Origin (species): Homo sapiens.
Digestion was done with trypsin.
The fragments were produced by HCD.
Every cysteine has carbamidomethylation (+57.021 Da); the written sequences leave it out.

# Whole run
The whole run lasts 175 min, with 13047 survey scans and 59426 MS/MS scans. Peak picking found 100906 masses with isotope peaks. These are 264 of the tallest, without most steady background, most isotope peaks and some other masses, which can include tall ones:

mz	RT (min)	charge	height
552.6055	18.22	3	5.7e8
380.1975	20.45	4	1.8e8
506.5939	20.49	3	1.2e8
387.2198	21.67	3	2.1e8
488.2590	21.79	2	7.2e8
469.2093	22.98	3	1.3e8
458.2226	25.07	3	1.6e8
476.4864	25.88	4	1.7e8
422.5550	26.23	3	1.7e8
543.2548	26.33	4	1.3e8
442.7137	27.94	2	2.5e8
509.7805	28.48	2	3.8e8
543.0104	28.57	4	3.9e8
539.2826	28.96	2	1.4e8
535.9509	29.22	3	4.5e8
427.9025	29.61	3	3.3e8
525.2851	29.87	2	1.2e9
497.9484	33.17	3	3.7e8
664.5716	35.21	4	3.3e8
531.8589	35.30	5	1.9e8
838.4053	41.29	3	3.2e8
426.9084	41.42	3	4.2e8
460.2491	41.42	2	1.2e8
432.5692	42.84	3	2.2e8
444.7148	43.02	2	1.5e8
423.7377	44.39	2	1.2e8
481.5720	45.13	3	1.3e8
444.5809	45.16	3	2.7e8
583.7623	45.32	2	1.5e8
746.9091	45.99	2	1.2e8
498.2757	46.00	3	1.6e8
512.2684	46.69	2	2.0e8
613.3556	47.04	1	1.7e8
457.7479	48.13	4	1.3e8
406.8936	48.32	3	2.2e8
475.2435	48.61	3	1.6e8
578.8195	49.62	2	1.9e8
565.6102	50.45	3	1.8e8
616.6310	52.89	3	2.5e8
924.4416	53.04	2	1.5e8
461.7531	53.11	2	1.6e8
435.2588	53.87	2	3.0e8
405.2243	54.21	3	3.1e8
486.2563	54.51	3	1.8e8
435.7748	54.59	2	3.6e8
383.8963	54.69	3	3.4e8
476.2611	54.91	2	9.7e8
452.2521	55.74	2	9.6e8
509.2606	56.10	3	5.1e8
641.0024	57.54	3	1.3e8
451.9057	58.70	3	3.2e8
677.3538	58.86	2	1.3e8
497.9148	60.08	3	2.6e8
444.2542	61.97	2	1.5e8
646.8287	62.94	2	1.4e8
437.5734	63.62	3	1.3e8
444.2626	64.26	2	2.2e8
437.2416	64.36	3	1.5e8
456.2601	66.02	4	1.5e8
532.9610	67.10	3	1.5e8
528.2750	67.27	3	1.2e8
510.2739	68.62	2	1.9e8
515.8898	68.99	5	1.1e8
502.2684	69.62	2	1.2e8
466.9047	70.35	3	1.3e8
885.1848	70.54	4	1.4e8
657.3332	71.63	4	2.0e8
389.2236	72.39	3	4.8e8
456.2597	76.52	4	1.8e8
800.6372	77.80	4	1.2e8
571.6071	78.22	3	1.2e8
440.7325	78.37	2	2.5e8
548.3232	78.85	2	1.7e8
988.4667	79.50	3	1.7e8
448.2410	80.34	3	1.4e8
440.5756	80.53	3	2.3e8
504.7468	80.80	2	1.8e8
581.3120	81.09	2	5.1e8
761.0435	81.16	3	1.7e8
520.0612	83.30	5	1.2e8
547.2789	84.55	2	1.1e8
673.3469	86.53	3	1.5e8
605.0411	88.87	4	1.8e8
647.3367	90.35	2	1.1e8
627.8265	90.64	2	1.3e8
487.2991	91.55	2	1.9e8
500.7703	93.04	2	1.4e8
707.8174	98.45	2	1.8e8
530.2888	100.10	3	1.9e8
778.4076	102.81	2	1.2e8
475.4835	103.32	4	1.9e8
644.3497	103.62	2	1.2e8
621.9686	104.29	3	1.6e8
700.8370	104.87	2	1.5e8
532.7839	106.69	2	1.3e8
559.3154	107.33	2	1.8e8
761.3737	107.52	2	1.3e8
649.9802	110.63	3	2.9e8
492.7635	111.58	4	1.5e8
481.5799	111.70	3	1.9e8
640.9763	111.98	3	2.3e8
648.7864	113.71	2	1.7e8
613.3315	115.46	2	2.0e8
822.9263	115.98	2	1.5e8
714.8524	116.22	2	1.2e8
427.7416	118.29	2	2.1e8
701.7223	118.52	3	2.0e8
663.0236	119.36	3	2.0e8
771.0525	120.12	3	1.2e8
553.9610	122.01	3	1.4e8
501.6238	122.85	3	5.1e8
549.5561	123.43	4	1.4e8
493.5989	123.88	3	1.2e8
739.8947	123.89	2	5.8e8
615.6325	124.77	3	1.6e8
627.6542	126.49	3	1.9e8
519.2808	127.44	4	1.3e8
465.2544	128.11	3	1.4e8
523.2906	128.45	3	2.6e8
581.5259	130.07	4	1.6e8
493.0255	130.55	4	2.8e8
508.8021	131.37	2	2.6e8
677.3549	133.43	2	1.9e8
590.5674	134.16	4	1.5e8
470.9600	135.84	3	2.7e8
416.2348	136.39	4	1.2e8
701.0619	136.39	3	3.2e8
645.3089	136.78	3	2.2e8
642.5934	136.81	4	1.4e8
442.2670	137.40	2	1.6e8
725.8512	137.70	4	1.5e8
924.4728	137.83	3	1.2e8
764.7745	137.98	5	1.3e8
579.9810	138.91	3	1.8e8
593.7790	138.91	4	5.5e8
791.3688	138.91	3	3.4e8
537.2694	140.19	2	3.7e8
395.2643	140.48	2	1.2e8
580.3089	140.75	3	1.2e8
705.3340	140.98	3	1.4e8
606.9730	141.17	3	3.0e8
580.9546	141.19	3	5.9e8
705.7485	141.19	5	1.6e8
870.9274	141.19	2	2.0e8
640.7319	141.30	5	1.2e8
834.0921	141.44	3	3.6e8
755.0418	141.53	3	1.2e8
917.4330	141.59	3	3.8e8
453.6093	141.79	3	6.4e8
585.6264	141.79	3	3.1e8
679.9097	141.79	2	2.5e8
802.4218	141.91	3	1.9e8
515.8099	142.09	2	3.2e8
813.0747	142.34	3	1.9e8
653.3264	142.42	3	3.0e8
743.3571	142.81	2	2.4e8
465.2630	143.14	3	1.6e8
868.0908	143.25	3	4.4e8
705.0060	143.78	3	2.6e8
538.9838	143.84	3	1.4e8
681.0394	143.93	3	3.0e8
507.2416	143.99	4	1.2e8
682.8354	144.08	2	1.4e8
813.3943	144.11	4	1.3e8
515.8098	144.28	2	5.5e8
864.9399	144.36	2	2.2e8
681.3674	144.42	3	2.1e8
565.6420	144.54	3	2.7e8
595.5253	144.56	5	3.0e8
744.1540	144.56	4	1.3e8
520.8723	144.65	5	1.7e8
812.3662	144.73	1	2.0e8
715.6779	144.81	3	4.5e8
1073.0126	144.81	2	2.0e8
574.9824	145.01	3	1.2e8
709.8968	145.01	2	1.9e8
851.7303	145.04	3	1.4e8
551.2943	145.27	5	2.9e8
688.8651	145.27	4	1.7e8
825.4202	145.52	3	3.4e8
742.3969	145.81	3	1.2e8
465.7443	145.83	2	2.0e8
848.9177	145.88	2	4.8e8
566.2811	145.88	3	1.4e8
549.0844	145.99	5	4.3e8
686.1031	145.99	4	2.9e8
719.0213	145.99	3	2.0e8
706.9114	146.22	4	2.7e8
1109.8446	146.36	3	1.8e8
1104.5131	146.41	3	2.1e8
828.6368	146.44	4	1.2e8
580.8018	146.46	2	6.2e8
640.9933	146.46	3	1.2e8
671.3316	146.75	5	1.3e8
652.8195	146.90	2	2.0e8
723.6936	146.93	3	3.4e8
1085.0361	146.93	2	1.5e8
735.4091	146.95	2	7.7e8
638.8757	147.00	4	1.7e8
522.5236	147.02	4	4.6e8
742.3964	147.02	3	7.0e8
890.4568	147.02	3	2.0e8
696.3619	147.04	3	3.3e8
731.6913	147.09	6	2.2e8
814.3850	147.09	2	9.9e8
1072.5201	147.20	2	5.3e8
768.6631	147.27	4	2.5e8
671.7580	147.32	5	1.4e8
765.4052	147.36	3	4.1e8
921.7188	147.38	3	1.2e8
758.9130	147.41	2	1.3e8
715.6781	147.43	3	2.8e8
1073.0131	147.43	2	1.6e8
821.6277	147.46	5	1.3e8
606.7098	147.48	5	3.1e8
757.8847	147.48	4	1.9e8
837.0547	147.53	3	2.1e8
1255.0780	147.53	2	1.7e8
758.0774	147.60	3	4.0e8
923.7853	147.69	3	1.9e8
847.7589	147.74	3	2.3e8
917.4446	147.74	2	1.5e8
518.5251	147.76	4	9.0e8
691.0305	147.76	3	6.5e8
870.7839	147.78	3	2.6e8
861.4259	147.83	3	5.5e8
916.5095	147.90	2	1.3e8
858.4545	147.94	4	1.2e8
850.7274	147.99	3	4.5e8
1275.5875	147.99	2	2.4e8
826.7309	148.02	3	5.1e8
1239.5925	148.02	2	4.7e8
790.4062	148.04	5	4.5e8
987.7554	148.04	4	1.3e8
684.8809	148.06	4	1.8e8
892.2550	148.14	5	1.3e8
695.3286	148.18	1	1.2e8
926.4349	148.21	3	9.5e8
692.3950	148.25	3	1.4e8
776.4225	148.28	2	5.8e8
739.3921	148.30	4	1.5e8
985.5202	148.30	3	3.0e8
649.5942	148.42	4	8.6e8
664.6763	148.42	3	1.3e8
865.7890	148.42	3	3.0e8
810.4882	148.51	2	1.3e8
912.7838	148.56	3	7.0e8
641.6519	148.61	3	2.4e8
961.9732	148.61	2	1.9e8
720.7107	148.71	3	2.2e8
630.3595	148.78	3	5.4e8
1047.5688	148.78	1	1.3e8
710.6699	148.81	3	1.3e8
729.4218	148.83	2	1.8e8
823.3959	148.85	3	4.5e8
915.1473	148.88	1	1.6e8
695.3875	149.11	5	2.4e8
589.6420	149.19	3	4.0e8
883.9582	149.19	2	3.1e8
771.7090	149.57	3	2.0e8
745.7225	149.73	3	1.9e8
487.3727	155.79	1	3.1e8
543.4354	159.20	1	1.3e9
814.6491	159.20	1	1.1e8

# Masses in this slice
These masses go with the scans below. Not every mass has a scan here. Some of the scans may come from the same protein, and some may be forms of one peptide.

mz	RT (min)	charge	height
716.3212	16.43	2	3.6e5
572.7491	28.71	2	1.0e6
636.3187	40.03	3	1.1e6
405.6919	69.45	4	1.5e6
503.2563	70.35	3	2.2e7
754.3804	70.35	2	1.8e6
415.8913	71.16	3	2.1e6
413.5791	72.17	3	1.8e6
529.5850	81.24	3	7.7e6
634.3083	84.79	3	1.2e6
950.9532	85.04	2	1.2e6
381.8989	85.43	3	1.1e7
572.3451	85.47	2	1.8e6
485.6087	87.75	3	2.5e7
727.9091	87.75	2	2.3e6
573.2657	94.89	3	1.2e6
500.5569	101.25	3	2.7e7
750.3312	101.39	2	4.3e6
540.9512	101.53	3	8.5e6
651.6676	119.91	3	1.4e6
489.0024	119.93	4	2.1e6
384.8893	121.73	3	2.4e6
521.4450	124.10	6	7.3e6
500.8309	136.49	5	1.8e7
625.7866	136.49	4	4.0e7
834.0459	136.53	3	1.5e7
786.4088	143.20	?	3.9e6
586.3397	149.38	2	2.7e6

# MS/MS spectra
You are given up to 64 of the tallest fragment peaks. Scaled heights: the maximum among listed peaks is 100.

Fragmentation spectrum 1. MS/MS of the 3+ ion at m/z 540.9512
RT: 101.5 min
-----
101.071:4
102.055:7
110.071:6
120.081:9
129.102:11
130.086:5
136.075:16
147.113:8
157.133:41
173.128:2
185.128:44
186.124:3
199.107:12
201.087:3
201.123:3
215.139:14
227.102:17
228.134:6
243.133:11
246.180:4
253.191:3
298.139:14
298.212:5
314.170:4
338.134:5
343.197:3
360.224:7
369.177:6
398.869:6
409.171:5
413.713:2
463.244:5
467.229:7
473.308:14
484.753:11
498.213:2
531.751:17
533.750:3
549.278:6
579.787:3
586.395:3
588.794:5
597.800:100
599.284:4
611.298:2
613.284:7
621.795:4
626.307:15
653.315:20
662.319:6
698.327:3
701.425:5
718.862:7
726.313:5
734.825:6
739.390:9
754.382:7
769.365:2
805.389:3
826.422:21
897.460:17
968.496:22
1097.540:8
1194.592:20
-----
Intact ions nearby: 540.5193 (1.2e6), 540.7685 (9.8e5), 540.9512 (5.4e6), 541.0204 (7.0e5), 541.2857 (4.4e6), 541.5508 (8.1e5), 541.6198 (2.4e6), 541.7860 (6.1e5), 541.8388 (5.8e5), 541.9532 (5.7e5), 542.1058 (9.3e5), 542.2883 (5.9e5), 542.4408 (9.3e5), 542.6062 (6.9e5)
First choice: IALEPEAASIYCRK [confident]
Protein: Heat shock 70 kDa protein 12A (HSPA12A, O43301)
Peak labels: 102.055: immonium E, 129.102: y1-H2O, 130.086: y1-NH3, 136.075: immonium Y, 147.113: y1, 157.133: a2, 173.128: int SI-CO, 185.128: b2, 199.107: int EP-CO, 201.087: int EA, 201.123: int SI, 215.139: int LE-CO, 227.102: int EP, 243.133: int LE, 298.139: int PEA, 298.212: b3, 314.170: int ALE, 343.197: int AASI, 369.177: int PEAA, 413.713: y6++, 463.244: y3, 484.753: y8++, 549.278: y9++, 588.794: y10-H2O++, 597.800: y10++, 626.307: y4, 653.315: y11-H2O++, 662.319: y11++, 718.862: y12++, 739.390: y5, 754.382: y13++, 826.422: y6, 897.460: y7, 968.496: y8, 1097.540: y9, 1194.592: y10

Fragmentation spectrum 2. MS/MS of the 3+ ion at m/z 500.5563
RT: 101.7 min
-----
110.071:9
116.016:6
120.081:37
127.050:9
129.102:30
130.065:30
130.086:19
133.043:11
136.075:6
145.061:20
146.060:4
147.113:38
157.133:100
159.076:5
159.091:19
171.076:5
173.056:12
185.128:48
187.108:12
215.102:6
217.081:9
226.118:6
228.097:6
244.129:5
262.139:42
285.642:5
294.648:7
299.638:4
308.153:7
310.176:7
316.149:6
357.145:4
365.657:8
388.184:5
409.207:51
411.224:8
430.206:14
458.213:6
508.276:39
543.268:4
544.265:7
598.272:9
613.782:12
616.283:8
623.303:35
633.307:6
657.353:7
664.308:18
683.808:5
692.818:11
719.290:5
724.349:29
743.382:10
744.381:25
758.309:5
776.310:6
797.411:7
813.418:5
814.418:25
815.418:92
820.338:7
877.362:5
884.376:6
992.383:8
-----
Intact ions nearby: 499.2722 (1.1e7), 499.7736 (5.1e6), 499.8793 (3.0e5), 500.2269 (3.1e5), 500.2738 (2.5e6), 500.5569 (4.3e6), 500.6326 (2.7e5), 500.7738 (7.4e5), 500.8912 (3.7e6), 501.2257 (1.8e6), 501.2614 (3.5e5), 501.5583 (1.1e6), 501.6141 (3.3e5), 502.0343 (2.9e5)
First choice: DGTRWCTDVFDK [confident]
Protein: Heat shock 70 kDa protein 12A (HSPA12A, O43301)
Peak labels: 120.081: immonium F, 129.102: y1-H2O, 130.086: y1-NH3, 133.043: immonium C(cam), 145.061: a2, 147.113: y1, 159.076: int GT, 159.091: immonium W, 173.056: b2, 187.108: int DV-CO, 215.102: int DV, 217.081: int TD, 244.129: y2-H2O, 262.139: y2, 299.638: b5-H2O++, 316.149: int TDV, 409.207: y3, 430.206: b4, 508.276: y4, 598.272: b5-H2O, 613.782: y9++, 616.283: b5, 623.303: y5, 664.308: y10++, 683.808: y11-H2O++, 692.818: y11++, 724.349: y6, 758.309: b6-H2O, 776.310: b6, 877.362: b7, 884.376: y7, 992.383: b8

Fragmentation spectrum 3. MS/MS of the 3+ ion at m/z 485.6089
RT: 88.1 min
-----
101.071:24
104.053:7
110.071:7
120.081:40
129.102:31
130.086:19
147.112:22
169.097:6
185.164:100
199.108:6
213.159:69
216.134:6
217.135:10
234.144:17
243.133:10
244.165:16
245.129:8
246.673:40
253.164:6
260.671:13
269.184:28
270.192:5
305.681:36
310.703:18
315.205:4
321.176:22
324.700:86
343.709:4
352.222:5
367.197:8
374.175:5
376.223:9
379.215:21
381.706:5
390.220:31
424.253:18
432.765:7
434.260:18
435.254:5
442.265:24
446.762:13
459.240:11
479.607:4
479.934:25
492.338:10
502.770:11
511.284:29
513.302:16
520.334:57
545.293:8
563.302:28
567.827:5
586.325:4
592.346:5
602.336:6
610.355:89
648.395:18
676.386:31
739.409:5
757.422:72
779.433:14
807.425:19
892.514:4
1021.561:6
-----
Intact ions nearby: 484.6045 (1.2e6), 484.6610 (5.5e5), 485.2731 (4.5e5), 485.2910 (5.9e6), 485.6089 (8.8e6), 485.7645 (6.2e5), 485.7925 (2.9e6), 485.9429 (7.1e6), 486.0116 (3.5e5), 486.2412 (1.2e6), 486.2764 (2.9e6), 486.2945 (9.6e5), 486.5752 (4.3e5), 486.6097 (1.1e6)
First choice: LRLHQMIELSSK [confident]
Protein: Heat shock 70 kDa protein 12A (HSPA12A, O43301)
Peak labels: 101.071: immonium Q, 104.053: immonium M, 110.071: immonium H, 129.102: y1-H2O, 130.086: y1-NH3, 147.112: y1, 216.134: y2-H2O, 217.135: int MI-CO, 234.144: y2, 243.133: int IE, 245.129: int MI, 253.164: b2-NH3, 260.671: b4++, 270.192: b2, 321.176: y3, 324.700: b5++, 374.175: int MIE, 381.706: b6-NH3++, 390.220: b6++, 434.260: y4, 446.762: b7++, 459.240: y8-H2O++, 479.607: precursor-H2O+++, 479.934: precursor-NH3+++, 492.338: a4, 502.770: b8-NH3++, 511.284: b8++, 520.334: b4, 545.293: y5-H2O, 563.302: y5, 567.827: b9++, 602.336: b10-H2O++, 648.395: b5, 676.386: y6, 779.433: b6, 807.425: y7, 892.514: b7, 1021.561: b8

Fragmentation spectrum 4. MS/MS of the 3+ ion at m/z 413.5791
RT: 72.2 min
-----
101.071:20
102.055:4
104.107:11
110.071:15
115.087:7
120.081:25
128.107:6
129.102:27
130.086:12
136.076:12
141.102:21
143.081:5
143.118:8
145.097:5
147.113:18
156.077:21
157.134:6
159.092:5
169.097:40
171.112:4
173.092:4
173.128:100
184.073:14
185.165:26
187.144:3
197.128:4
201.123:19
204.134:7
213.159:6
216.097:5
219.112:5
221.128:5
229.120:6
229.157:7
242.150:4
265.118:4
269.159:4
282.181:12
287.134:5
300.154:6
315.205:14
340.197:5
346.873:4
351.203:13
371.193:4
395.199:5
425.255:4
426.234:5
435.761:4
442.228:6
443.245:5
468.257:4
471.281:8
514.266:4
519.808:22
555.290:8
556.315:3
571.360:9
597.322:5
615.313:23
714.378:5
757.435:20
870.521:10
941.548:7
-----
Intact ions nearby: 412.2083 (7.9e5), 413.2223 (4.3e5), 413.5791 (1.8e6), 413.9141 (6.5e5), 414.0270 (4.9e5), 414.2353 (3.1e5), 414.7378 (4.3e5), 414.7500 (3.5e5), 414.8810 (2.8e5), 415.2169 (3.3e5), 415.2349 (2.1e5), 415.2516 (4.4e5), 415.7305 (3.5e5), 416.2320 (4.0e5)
First choice: TVPAIWKQPAK [confident]
Protein: Heat shock 70 kDa protein 12A (HSPA12A, O43301) (or a close relative)
Peak labels: 101.071: immonium Q, 129.102: y1-H2O, 130.086: y1-NH3, 147.113: y1, 159.092: immonium W, 173.128: a2, 201.123: b2, 282.181: int PAI, 315.205: y3, 346.873: y9+++, 351.203: b4-H2O, 426.234: y4-NH3, 435.761: y7++, 468.257: int PAIW, 471.281: y8++, 519.808: y9++, 571.360: y5, 757.435: y6, 870.521: y7, 941.548: y8

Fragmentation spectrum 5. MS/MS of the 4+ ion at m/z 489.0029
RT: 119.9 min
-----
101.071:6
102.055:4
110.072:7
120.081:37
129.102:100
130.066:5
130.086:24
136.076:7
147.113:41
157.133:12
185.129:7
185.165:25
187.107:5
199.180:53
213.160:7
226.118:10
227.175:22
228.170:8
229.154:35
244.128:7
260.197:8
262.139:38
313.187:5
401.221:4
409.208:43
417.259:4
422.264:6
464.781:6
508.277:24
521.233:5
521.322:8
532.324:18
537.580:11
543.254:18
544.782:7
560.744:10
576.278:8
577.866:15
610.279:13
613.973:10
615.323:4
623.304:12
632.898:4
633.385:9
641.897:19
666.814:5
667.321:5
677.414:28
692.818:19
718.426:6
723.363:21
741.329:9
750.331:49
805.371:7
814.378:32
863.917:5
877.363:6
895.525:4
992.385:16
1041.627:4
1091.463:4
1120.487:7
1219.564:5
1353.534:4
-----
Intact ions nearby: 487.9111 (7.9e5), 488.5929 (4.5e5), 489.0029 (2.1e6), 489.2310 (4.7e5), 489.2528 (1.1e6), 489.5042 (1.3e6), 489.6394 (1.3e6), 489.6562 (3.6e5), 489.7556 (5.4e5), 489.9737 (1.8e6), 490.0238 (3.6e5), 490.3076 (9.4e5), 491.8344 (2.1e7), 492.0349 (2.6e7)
Relative to scan 2, this peptide measures about 453.34 Da heavier. The peaks in common include scan 2's y1, y2, y3, y4, y5 and y11++.
First choice: LLVKDGTRWCTDVFDK [confident]
Protein: Heat shock 70 kDa protein 12A (HSPA12A, O43301)
Peak labels: 120.081: immonium F, 129.102: y1-H2O, 130.086: y1-NH3, 147.113: y1, 185.165: int LV-CO, 199.180: a2, 213.160: int LV, 227.175: b2, 228.170: int VK, 244.128: y2-H2O, 262.139: y2, 409.208: y3, 508.277: y4, 543.254: y13+++, 576.278: y14+++, 613.973: y15+++, 615.323: b10++, 623.304: y5, 692.818: y11++, 723.363: b12++, 741.329: y12-H2O++, 750.331: y12++, 805.371: y13-H2O++, 814.378: y13++, 863.917: y14++

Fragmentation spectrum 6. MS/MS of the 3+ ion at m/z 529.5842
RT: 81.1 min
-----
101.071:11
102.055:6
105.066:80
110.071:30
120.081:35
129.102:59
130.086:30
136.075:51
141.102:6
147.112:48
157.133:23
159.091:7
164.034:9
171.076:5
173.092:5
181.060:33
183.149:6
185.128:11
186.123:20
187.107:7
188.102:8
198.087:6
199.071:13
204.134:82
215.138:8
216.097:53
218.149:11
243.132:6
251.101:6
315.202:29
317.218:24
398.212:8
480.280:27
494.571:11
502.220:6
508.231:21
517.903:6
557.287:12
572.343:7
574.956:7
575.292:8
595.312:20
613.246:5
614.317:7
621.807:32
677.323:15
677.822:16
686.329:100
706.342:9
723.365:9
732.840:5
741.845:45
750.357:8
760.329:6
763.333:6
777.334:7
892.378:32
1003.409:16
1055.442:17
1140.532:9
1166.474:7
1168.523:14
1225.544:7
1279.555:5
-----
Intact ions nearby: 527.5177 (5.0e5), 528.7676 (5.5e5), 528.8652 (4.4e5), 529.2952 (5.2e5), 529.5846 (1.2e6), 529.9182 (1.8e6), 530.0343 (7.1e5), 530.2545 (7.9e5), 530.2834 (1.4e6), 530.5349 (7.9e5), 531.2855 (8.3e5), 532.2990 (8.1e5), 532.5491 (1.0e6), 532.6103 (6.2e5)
First choice: SQEERSFQDYLGK [confident]
Protein: Guanine nucleotide-binding protein-like 1 (GNL1, P36915)
Peak labels: 101.071: immonium Q, 102.055: immonium E, 120.081: immonium F, 129.102: y1-H2O, 130.086: y1-NH3, 136.075: immonium Y, 147.112: y1, 186.123: y2-H2O, 187.107: y2-NH3, 188.102: a2, 198.087: b2-H2O, 199.071: b2-NH3, 204.134: y2, 216.097: b2, 317.218: y3, 480.280: y4, 557.287: y9++, 595.312: y5, 621.807: y10++, 677.323: y11-H2O++, 677.822: y11-NH3++, 686.329: y11++, 706.342: y6-NH3, 723.365: y6, 741.845: y12-NH3++, 750.357: y12++

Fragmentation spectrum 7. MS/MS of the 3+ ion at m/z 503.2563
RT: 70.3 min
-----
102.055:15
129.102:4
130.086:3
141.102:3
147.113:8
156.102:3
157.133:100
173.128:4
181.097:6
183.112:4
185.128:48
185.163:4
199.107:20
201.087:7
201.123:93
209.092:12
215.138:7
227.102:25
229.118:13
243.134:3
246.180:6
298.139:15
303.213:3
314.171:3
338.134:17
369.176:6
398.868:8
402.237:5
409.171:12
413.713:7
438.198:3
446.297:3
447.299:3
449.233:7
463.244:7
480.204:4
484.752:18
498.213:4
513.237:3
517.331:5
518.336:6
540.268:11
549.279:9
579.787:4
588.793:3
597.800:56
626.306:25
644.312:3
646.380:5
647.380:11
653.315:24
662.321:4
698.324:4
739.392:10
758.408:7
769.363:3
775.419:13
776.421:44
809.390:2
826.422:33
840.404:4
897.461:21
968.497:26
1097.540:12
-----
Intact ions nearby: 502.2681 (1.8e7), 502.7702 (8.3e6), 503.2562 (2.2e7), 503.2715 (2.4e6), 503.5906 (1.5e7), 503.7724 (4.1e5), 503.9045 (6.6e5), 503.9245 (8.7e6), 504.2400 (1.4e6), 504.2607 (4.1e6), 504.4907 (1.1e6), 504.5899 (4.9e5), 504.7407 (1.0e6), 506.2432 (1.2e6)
Against scan 1, this peptide measures about 113.08 Da lighter. Recurring here: scan 1's y6++, y7, y8, y8++, y9, y9++, y10++ and y11++. Shifted by that mass: that scan's b3 to 185.128 (b2 here).
First choice: ALEPEAASIYCRK [confident]
Protein: Heat shock 70 kDa protein 12A (HSPA12A, O43301)
Peak labels: 102.055: immonium E, 129.102: y1-H2O, 130.086: y1-NH3, 147.113: y1, 157.133: a2, 173.128: int SI-CO, 183.112: int SI-H2O, 185.128: b2, 199.107: int EP-CO, 201.087: int EA, 201.123: int SI, 209.092: int EP-H2O, 215.138: int LE-CO, 227.102: int EP, 243.134: int LE, 298.139: int PEA, 303.213: y2, 314.171: b3, 369.176: int PEAA, 398.868: y10+++, 413.713: y6++, 449.233: y7++, 463.244: y3, 480.204: int YCR, 484.752: y8++, 540.268: b5, 549.279: y9++, 588.793: y10-H2O++, 597.800: y10++, 626.306: y4, 653.315: y11-H2O++, 662.321: y11++, 739.392: y5, 809.390: y6-NH3, 826.422: y6, 897.461: y7, 968.497: y8, 1097.540: y9

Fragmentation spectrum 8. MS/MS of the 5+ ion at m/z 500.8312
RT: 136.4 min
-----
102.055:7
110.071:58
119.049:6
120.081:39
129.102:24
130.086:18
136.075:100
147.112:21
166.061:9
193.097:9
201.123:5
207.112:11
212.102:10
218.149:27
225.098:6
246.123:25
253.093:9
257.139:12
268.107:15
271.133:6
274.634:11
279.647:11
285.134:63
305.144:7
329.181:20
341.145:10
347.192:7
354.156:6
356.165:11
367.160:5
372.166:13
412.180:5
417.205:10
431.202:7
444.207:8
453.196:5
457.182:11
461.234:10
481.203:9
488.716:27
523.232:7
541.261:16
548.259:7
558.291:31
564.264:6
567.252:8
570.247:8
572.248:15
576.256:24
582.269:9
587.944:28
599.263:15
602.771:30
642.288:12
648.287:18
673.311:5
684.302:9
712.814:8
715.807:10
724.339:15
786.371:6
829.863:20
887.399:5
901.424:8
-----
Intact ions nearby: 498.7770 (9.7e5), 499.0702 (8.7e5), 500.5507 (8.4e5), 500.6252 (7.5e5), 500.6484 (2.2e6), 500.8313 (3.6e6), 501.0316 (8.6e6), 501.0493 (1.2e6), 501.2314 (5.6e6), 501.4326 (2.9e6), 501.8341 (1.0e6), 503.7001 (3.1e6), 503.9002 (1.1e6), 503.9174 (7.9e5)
First choice: FHSFGYAARDFYHDLDPNEAK [confident]
Protein: Heat shock 70 kDa protein 12A (HSPA12A, O43301)
Peak labels: 102.055: immonium E, 110.071: immonium H, 120.081: immonium F, 129.102: y1-H2O, 130.086: y1-NH3, 136.075: immonium Y, 147.112: y1, 201.123: y2-NH3, 212.102: int PN, 218.149: y2, 225.098: int HS, 253.093: int HD, 257.139: a2, 271.133: y5-NH3++, 279.647: y5++, 285.134: b2, 329.181: y3-H2O, 341.145: int PNE, 347.192: y3, 354.156: b3-H2O, 372.166: b3, 412.180: int PNEA, 444.207: y4-NH3, 461.234: y4, 481.203: int HDLD, 541.261: y5-NH3, 548.259: a5, 558.291: y5, 564.264: y14+++, 572.248: b14+++, 576.256: b5, 582.269: int RDFY, 587.944: y15+++, 648.287: b16+++, 673.311: y6, 901.424: y8

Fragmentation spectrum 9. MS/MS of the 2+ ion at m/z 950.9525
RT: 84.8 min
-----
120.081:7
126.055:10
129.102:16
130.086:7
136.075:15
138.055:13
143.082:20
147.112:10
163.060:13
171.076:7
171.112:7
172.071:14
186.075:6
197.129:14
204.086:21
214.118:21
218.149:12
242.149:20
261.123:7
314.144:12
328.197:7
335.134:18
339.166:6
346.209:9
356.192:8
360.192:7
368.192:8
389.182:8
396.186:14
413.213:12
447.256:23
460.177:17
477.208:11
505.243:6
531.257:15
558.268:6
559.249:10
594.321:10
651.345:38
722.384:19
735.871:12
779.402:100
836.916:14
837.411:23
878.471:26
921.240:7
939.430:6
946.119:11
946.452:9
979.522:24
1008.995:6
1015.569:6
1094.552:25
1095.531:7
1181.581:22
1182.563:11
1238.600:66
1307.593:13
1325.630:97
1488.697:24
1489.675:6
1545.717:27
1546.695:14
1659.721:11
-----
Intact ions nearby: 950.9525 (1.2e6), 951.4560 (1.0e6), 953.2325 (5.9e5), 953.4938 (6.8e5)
First choice: AAVNGYSGSDTVGAGFTQAK [confident]
Protein: Heat shock 70 kDa protein 12A (HSPA12A, O43301)
Peak labels: 120.081: immonium F, 129.102: y1-H2O, 130.086: y1-NH3, 136.075: immonium Y, 143.082: b2, 147.112: y1, 171.112: int AV, 172.071: int NG, 214.118: int VN, 218.149: y2, 242.149: b3, 328.197: y3-H2O, 335.134: int NGY, 339.166: b4-NH3, 346.209: y3, 356.192: b4, 396.186: b5-NH3, 413.213: b5, 447.256: y4, 558.268: b6-H2O, 559.249: b6-NH3, 594.321: y5, 651.345: y6, 722.384: y7, 779.402: y8, 878.471: y9, 979.522: y10, 1094.552: y11, 1181.581: y12, 1238.600: y13, 1307.593: b15, 1325.630: y14, 1488.697: y15, 1545.717: y16

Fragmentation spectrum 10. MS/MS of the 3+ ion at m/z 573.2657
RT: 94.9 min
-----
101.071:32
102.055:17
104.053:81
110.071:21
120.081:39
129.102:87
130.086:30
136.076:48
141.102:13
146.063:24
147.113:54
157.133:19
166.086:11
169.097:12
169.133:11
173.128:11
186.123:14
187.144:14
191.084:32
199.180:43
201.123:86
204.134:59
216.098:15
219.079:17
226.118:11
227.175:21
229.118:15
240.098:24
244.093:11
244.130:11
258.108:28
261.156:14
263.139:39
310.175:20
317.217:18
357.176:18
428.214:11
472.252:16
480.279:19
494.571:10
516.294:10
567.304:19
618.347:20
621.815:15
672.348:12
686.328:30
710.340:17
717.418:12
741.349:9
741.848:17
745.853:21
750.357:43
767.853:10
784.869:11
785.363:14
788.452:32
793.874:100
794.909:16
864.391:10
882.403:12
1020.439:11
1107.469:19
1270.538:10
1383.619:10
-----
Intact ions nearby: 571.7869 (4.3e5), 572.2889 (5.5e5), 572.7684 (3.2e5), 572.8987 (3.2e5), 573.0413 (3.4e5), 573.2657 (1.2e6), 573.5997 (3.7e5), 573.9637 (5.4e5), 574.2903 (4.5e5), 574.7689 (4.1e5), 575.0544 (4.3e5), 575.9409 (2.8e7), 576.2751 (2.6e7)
Compared with scan 6, this peptide measures about 131.04 Da heavier. Shared peaks include that scan's y1, y2, y3, y4, y11++ and y12++.
First choice: MSQEERSFQDYLGK [confident]
Protein: Guanine nucleotide-binding protein-like 1 (GNL1, P36915)
Peak labels: 101.071: immonium Q, 102.055: immonium E, 104.053: immonium M, 120.081: immonium F, 129.102: y1-H2O, 130.086: y1-NH3, 136.076: immonium Y, 147.113: y1, 186.123: y2-H2O, 191.084: a2, 204.134: y2, 216.098: int SQ, 219.079: b2, 240.098: int QE-H2O, 244.093: int QD, 258.108: int QE, 317.217: y3, 480.279: y4, 686.328: y11++, 741.349: y12-H2O++, 741.848: y12-NH3++, 750.357: y12++, 784.869: y13-H2O++, 785.363: y13-NH3++, 793.874: y13++

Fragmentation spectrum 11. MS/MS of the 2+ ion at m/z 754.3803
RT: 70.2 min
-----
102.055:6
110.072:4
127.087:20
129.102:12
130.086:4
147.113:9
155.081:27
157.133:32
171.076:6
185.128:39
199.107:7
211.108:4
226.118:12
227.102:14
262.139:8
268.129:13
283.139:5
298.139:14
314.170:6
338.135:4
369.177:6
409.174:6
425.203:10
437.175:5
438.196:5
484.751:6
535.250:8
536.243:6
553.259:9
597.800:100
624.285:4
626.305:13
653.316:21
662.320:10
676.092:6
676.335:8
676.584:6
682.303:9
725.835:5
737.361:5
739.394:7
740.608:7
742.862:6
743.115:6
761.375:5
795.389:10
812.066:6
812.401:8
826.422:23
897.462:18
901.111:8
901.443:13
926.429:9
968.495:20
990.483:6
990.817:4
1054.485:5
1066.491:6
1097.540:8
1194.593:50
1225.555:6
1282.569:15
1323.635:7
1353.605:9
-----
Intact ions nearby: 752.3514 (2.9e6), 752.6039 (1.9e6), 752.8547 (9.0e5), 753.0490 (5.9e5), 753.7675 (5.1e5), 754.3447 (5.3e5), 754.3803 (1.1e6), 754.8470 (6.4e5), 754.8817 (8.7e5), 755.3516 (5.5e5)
Same neutral mass as scan 7, in a different charge state and at about the same time. Shared peaks include scan 7's y5, y6, y7, y8, y8++, y9, y10++ and y11++.
First choice: ALEPEAASIYCRK [confident]
Protein: Heat shock 70 kDa protein 12A (HSPA12A, O43301)
Peak labels: 102.055: immonium E, 129.102: y1-H2O, 130.086: y1-NH3, 147.113: y1, 157.133: a2, 185.128: b2, 199.107: int EP-CO, 227.102: int EP, 298.139: int PEA, 314.170: b3, 369.177: int PEAA, 484.751: y8++, 597.800: y10++, 626.305: y4, 653.316: y11-H2O++, 662.320: y11++, 739.394: y5, 826.422: y6, 897.462: y7, 968.495: y8, 1097.540: y9, 1194.593: y10, 1323.635: y11

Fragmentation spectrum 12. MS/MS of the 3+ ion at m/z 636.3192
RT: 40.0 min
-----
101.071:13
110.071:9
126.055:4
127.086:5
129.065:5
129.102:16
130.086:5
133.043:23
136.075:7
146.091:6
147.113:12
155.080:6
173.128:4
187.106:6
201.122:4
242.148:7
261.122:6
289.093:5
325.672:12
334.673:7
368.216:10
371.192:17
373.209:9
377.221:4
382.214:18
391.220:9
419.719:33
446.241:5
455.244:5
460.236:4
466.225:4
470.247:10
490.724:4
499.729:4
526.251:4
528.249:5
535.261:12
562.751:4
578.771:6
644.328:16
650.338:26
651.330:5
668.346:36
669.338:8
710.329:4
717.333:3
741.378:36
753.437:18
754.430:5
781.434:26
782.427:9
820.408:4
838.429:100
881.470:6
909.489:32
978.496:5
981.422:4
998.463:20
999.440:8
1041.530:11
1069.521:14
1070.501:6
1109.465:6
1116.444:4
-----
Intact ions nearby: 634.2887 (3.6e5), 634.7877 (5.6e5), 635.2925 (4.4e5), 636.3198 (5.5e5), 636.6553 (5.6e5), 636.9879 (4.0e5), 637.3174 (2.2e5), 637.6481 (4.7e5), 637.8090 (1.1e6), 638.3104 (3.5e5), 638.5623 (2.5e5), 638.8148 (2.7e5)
First choice: ARAGGGPTLQCPPPSSPEK [confident]
Protein: Membrane-bound acylglycerophosphatidylinositol O-acyltransferase MBOAT7 (MBOAT7, Q96N66)
Peak labels: 101.071: immonium Q, 127.086: int GP-CO, 129.065: int AG, 129.102: y1-H2O, 130.086: y1-NH3, 133.043: immonium C(cam), 147.113: y1, 155.080: int GP, 187.106: y3++, 242.148: int LQ, 325.672: b8-H2O++, 371.192: y7++, 373.209: y3, 382.214: b9-H2O++, 391.220: b9++, 419.719: y8++, 446.241: b10-H2O++, 455.244: b10++, 460.236: y4, 470.247: b6, 490.724: y9-H2O++, 499.729: y9++, 535.261: b11++, 644.328: y6, 650.338: b8-H2O, 668.346: b8, 741.378: y7, 753.437: a9, 781.434: b9, 838.429: y8, 909.489: b10, 998.463: y9, 1041.530: a11, 1069.521: b11

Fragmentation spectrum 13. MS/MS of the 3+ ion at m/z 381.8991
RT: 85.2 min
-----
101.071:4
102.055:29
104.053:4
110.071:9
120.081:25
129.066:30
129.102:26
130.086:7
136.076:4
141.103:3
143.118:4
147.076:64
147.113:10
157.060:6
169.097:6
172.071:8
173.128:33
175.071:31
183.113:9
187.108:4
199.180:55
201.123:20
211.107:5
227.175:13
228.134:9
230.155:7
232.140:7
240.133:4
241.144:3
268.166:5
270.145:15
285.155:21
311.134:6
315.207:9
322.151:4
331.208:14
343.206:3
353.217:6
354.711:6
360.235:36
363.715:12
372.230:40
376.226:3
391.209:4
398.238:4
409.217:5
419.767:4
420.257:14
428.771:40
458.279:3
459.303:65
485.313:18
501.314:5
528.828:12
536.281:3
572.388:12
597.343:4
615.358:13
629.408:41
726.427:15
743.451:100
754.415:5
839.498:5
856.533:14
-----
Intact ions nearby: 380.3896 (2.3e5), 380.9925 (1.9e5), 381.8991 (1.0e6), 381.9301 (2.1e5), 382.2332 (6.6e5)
First choice: SSLINGLVGRK [confident]
Protein: Guanine nucleotide-binding protein-like 1 (GNL1, P36915)
Peak labels: 129.102: y1-H2O, 130.086: y1-NH3, 147.076: a2, 147.113: y1, 157.060: b2-H2O, 172.071: int NG, 173.128: int SL-CO, 175.071: b2, 183.113: int SL-H2O, 199.180: int LI-CO, 201.123: int SL, 227.175: int LI, 228.134: int IN, 230.155: y4++, 270.145: b3-H2O, 285.155: int ING, 315.207: y6++, 343.206: y3-NH3, 360.235: y3, 363.715: y7-NH3++, 372.230: y7++, 376.226: precursor-NH3+++, 398.238: int LING, 420.257: y8-NH3++, 428.771: y8++, 459.303: y4, 485.313: y9++, 528.828: y10++, 572.388: y5, 629.408: y6, 726.427: y7-NH3, 743.451: y7, 856.533: y8

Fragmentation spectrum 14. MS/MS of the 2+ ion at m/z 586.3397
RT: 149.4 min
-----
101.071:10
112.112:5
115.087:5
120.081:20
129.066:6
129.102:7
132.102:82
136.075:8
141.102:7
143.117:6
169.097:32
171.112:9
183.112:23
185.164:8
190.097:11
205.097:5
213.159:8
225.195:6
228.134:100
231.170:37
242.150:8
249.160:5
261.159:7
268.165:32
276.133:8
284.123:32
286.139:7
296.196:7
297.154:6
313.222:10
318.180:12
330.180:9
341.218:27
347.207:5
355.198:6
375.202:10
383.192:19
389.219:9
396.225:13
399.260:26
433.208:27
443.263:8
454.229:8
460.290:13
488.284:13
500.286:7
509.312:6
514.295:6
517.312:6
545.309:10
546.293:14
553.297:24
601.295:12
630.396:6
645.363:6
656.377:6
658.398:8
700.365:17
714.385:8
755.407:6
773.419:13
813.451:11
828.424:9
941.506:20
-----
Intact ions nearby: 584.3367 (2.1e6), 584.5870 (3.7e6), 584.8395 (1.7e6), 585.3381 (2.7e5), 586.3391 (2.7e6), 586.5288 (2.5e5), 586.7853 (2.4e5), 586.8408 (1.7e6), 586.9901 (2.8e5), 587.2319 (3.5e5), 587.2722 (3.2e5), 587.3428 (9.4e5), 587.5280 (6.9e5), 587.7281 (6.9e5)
First choice: GAVLFGLDPAVI [confident]
Protein: Heat shock 70 kDa protein 12A (HSPA12A, O43301)
Peak labels: 101.071: a2, 120.081: immonium F, 129.066: b2, 132.102: y1, 141.102: int PA-CO, 143.117: int AV-CO, 169.097: int PA, 171.112: int AV, 205.097: int FG, 213.159: y2-H2O, 228.134: b3, 231.170: y2, 261.159: int LF, 268.165: int PAV, 284.123: int DPA, 286.139: int GLD, 313.222: a4, 318.180: int LFG, 341.218: b4, 383.192: int GLDP, 399.260: y4, 433.208: int FGLD, 460.290: a5, 488.284: b5, 517.312: a6, 545.309: b6, 630.396: a7, 658.398: b7, 755.407: b8-H2O, 773.419: b8, 813.451: y8-H2O, 941.506: b10

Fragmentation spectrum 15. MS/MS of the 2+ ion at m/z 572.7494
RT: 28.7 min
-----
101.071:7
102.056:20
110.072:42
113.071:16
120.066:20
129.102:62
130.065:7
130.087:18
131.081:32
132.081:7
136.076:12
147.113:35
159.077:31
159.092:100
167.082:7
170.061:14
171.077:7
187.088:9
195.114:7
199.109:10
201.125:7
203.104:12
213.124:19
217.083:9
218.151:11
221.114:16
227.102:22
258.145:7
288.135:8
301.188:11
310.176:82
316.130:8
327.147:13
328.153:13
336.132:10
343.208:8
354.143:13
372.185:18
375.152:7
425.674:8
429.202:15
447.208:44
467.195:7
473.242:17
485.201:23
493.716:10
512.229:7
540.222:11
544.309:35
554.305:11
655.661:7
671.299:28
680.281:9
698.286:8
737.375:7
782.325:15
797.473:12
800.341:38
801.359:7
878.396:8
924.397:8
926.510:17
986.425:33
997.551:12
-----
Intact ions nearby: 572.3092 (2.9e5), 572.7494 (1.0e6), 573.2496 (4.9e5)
First choice: GTWESHPETT [confident]
Protein: Guanine nucleotide-binding protein-like 1 (GNL1, P36915)
Peak labels: 102.056: y1-H2O, 110.072: immonium H, 120.066: y1, 131.081: a2, 159.077: b2, 159.092: immonium W, 199.109: int PE-CO, 203.104: y2-H2O, 217.083: int ES, 221.114: y2, 227.102: int PE, 288.135: int TW, 316.130: int WE, 327.147: b3-H2O, 328.153: int PET, 336.132: int ESH-H2O, 354.143: int ESH, 429.202: y4-H2O, 447.208: y4, 493.716: y8++, 540.222: int WESH, 671.299: y6, 680.281: b6-H2O, 698.286: b6, 782.325: y7-H2O, 800.341: y7, 924.397: b8, 986.425: y8

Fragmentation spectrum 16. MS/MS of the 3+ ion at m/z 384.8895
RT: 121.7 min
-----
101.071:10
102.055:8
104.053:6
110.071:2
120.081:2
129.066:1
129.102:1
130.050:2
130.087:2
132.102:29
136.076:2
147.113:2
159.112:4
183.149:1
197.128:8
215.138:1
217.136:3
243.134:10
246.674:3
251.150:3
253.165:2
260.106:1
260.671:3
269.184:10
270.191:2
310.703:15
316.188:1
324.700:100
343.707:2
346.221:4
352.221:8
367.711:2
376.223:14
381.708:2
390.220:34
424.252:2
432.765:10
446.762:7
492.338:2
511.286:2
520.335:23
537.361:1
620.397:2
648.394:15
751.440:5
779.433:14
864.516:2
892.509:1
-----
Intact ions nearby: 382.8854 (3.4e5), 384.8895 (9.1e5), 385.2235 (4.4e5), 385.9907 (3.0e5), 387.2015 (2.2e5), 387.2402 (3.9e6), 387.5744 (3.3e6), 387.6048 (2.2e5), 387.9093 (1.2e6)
Against scan 3, the neutral mass is about 302.16 Da lighter. The peaks in common include that scan's b4, b4++, b5, b5++, b6, b6++, b7++ and b8++. Moved by the same mass: that scan's y4 to 132.102 (y1 here).
First choice: LRLHQMIEL [confident]
Protein: Heat shock 70 kDa protein 12A (HSPA12A, O43301)
Peak labels: 101.071: immonium Q, 102.055: immonium E, 104.053: immonium M, 110.071: immonium H, 132.102: y1, 243.134: y2-H2O, 251.150: int LH, 253.165: b2-NH3, 260.106: int QM, 260.671: b4++, 270.191: b2, 316.188: b5-NH3++, 324.700: b5++, 381.708: b6-NH3++, 390.220: b6++, 446.762: b7++, 492.338: a4, 511.286: b8++, 520.335: b4, 620.397: a5, 648.394: b5, 751.440: a6, 779.433: b6

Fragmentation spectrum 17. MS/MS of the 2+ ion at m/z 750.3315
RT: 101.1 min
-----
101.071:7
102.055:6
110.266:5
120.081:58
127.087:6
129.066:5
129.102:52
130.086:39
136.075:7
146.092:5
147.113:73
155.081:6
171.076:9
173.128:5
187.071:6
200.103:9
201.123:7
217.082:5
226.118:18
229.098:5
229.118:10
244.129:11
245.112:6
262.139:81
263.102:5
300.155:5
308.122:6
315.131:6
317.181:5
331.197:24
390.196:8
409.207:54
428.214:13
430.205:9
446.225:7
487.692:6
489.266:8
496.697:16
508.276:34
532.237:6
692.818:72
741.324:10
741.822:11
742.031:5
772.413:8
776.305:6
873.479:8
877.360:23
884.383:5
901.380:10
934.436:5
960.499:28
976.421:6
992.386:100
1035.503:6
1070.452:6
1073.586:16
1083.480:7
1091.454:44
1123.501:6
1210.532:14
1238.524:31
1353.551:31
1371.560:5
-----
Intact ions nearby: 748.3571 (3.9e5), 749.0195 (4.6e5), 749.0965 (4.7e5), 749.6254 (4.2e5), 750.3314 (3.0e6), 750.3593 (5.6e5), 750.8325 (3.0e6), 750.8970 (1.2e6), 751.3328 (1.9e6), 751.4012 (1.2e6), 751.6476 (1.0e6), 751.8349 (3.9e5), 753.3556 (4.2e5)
The same neutral mass as scan 2, in a different charge state. Shared peaks include that scan's b7, b8, y1, y2, y3, y4, y7 and y11++.
First choice: DGTRWCTDVFDK [confident]
Protein: Heat shock 70 kDa protein 12A (HSPA12A, O43301)
Peak labels: 120.081: immonium F, 129.102: y1-H2O, 130.086: y1-NH3, 147.113: y1, 217.082: int TD, 244.129: y2-H2O, 245.112: y2-NH3, 262.139: y2, 263.102: int FD, 409.207: y3, 430.205: b4, 487.692: b8-H2O++, 496.697: b8++, 508.276: y4, 692.818: y11++, 741.324: precursor-H2O++, 741.822: precursor-NH3++, 776.305: b6, 877.360: b7, 884.383: y7, 992.386: b8, 1070.452: y8, 1091.454: b9, 1210.532: a10, 1238.524: b10, 1353.551: b11

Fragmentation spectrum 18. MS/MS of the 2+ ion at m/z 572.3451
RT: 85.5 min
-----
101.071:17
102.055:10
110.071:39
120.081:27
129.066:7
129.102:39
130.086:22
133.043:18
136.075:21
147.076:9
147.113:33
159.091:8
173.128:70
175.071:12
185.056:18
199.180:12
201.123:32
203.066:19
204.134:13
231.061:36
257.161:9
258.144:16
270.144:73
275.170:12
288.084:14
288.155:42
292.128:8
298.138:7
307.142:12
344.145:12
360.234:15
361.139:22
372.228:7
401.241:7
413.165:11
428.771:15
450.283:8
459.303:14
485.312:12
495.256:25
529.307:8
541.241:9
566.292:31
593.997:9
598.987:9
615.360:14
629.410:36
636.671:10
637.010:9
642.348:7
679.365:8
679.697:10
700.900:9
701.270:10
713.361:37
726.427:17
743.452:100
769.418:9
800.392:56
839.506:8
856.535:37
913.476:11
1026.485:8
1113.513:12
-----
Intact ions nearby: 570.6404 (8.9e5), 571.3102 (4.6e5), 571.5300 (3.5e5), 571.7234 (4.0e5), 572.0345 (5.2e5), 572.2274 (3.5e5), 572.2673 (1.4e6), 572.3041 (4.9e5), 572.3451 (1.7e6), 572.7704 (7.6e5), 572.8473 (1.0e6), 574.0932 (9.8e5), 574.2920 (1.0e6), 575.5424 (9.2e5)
The same neutral mass as scan 13, in a different charge state and at about the same time. The peaks in common include that scan's y3, y4, y6, y7, y7++, y8, y8++ and y9++.
First choice: SSLINGLVGRK [confident]
Protein: Guanine nucleotide-binding protein-like 1 (GNL1, P36915)
Peak labels: 129.102: y1-H2O, 130.086: y1-NH3, 147.076: a2, 147.113: y1, 175.071: b2, 270.144: b3-H2O, 288.155: b3, 360.234: y3, 372.228: y7++, 401.241: b4, 428.771: y8++, 459.303: y4, 485.312: y9++, 629.410: y6, 726.427: y7-NH3, 743.452: y7, 839.506: y8-NH3, 856.535: y8
Likely co-fragmented peptide: DDLSFAGYQK/2 at m/z 572.27, with 231.061: b2, 275.170: y2, 344.145: b3, 495.256: y4, 566.292: y5, 713.361: y6, 800.392: y7, 913.476: y8

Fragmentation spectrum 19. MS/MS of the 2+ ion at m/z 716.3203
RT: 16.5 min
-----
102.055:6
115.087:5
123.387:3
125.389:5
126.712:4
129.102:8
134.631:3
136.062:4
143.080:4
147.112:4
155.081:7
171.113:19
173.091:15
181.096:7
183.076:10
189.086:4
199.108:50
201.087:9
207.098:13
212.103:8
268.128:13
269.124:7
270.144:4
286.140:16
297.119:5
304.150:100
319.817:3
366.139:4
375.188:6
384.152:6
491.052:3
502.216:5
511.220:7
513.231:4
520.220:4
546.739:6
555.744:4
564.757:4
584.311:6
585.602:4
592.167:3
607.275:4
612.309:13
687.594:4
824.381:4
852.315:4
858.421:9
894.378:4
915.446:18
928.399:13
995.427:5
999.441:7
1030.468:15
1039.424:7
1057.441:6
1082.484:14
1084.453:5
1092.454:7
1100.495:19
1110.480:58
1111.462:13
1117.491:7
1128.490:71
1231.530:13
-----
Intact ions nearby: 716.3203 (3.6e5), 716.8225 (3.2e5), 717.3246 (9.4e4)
First choice: EAGGSDGPRETAPTS [confident]
Protein: Heat shock 70 kDa protein 12A (HSPA12A, O43301)
Peak labels: 102.055: a1, 155.081: int GP, 171.113: int PT-CO, 173.091: a2, 181.096: int PT-H2O, 183.076: b2-H2O, 189.086: y2-H2O, 199.108: int PT, 201.087: b2, 207.098: y2, 270.144: int TAP, 286.140: y3-H2O, 297.119: b4-H2O, 304.150: y3, 375.188: y4, 384.152: b5-H2O, 520.220: b11-H2O++, 555.744: b12-H2O++, 564.757: b12++, 607.275: y13-H2O++, 858.421: y8, 915.446: y9, 1030.468: y10, 1039.424: b11-H2O, 1057.441: b11, 1100.495: y11-NH3, 1110.480: b12-H2O, 1111.462: b12-NH3, 1117.491: y11, 1128.490: b12

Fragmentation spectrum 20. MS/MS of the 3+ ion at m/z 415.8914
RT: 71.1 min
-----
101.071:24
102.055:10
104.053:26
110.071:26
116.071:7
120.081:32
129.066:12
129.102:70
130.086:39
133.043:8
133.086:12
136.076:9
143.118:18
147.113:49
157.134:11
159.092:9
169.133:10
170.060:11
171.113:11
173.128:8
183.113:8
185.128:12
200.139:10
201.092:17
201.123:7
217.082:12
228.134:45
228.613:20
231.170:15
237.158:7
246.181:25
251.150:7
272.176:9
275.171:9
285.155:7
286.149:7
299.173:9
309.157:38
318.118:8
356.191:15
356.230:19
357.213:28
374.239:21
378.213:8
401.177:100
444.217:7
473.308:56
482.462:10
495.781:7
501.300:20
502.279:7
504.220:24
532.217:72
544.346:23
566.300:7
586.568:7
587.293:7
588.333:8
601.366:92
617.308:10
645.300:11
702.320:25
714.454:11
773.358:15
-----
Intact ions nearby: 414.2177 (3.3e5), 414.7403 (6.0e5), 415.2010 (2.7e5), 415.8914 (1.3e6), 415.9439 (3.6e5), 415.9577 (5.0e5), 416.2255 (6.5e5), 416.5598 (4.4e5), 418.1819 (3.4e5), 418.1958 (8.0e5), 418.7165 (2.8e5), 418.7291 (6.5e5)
First choice: (ac)-M(ox)GRTPTAVQVK [confident]
Protein: Putative protein BCE-1 (BCE1, O60756)
Peak labels: 101.071: immonium Q, 104.053: immonium M, 129.102: y1-H2O, 130.086: y1-NH3, 147.113: y1, 237.158: y4++, 246.181: y2, 299.173: int AVQ, 356.230: y3-H2O, 357.213: y3-NH3, 374.239: y3, 473.308: y4, 504.220: b4, 544.346: y5, 702.320: b6, 773.358: b7

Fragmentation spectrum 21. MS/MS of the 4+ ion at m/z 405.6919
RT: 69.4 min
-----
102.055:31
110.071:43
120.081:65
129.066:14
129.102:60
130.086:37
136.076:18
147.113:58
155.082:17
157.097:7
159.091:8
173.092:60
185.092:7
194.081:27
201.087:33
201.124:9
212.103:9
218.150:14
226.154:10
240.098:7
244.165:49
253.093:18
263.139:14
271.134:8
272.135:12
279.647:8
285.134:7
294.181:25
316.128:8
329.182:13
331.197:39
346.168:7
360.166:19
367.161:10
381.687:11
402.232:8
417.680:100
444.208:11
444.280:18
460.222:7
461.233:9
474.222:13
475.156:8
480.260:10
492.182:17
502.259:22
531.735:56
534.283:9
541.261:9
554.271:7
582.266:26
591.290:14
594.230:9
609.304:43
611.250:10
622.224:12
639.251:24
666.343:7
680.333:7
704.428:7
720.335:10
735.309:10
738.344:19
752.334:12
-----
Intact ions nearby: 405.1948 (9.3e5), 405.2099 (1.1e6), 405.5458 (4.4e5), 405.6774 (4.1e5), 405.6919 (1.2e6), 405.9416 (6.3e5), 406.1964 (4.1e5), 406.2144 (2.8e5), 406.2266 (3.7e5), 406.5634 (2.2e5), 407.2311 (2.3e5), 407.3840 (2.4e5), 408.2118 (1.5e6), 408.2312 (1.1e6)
Against scan 8, this peptide measures about 880.38 Da lighter. Recurring here: scan 8's y1, y2, y4 and y5++.
First choice: RDFYHDLDPNEAK [confident]
Protein: Heat shock 70 kDa protein 12A (HSPA12A, O43301)
Peak labels: 102.055: immonium E, 110.071: immonium H, 120.081: immonium F, 129.102: y1-H2O, 130.086: y1-NH3, 136.076: immonium Y, 147.113: y1, 173.092: int EA-CO, 201.087: int EA, 201.124: y2-NH3, 212.103: int PN, 218.150: y2, 253.093: int HD, 271.134: y5-NH3++, 272.135: b2, 279.647: y5++, 329.182: y3-H2O, 360.166: b5++, 417.680: b6++, 444.208: y4-NH3, 461.233: y4, 474.222: b7++, 531.735: b8++, 541.261: y5-NH3, 554.271: a4, 582.266: b4

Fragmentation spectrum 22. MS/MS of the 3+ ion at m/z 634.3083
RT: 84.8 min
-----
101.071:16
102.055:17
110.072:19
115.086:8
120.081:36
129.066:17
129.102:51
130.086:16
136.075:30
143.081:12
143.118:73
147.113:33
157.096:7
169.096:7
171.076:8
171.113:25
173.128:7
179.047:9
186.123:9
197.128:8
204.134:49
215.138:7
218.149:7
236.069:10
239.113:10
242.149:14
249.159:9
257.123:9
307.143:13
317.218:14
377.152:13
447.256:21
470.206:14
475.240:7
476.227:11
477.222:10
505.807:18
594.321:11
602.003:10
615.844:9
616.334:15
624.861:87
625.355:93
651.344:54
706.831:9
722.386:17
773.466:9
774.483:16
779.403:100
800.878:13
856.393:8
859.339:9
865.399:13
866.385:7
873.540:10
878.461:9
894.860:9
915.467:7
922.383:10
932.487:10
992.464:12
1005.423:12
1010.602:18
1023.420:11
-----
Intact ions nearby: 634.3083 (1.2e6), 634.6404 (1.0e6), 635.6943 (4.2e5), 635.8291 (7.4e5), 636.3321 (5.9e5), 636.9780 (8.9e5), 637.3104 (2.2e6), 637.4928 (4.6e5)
The same neutral mass as scan 9, in a different charge state and at about the same time. Shared peaks include that scan's y1, y2, y4, y5, y6, y7, y8 and y9.
First choice: AAVNGYSGSDTVGAGFTQAK [confident]
Protein: Heat shock 70 kDa protein 12A (HSPA12A, O43301)
Peak labels: 101.071: immonium Q, 115.086: a2, 120.081: immonium F, 129.102: y1-H2O, 130.086: y1-NH3, 136.075: immonium Y, 143.081: b2, 147.113: y1, 218.149: y2, 242.149: b3, 447.256: y4, 594.321: y5, 651.344: y6, 722.386: y7, 779.403: y8, 878.461: y9, 922.383: b10, 1005.423: b11-H2O, 1023.420: b11

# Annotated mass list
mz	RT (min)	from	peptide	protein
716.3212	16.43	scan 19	EAGGSDGPRETAPTS	HSPA12A
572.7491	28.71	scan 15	GTWESHPETT	GNL1
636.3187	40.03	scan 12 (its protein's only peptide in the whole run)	ARAGGGPTLQCPPPSSPEK	MBOAT7 (rests on one peptide)
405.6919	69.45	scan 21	RDFYHDLDPNEAK	HSPA12A
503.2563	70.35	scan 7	ALEPEAASIYCRK	HSPA12A
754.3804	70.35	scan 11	ALEPEAASIYCRK	HSPA12A
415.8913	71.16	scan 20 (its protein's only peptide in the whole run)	(ac)-M(ox)GRTPTAVQVK	BCE1 (rests on one peptide)
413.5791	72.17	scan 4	TVPAIWKQPAK	HSPA12A (or a close relative)
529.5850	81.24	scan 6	SQEERSFQDYLGK	GNL1
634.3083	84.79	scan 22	AAVNGYSGSDTVGAGFTQAK	HSPA12A
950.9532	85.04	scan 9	AAVNGYSGSDTVGAGFTQAK	HSPA12A
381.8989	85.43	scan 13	SSLINGLVGRK	GNL1
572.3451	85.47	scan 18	SSLINGLVGRK	GNL1
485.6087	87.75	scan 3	LRLHQMIELSSK	HSPA12A
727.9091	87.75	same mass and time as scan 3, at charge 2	LRLHQMIELSSK	HSPA12A
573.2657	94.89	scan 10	MSQEERSFQDYLGK	GNL1
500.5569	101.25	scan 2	DGTRWCTDVFDK	HSPA12A
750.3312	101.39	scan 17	DGTRWCTDVFDK	HSPA12A
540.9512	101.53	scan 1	IALEPEAASIYCRK	HSPA12A
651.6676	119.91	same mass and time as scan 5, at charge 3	LLVKDGTRWCTDVFDK	HSPA12A
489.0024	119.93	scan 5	LLVKDGTRWCTDVFDK	HSPA12A
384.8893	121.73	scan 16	LRLHQMIEL	HSPA12A
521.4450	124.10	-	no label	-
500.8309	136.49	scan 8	FHSFGYAARDFYHDLDPNEAK	HSPA12A
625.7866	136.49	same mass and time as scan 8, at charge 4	FHSFGYAARDFYHDLDPNEAK	HSPA12A
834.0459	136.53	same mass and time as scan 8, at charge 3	FHSFGYAARDFYHDLDPNEAK	HSPA12A
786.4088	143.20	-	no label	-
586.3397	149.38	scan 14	GAVLFGLDPAVI	HSPA12A

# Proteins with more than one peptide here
- Scans 1, 2, 3, 4, 5, 7, 8, 9, 11, 14, 16, 17, 19, 21 and 22: 12 peptides of Heat shock 70 kDa protein 12A (HSPA12A, O43301). These scans cover residues 5-19, 111-131, 202-212, 235-280, 517-528 and 555-570 of its 675 residues. 1 of the peptides could also come from a close relative.
- Scans 6, 10, 13, 15 and 18: 4 peptides of Guanine nucleotide-binding protein-like 1 (GNL1, P36915). These scans cover residues 145-158, 374-384 and 528-537 of its 607 residues.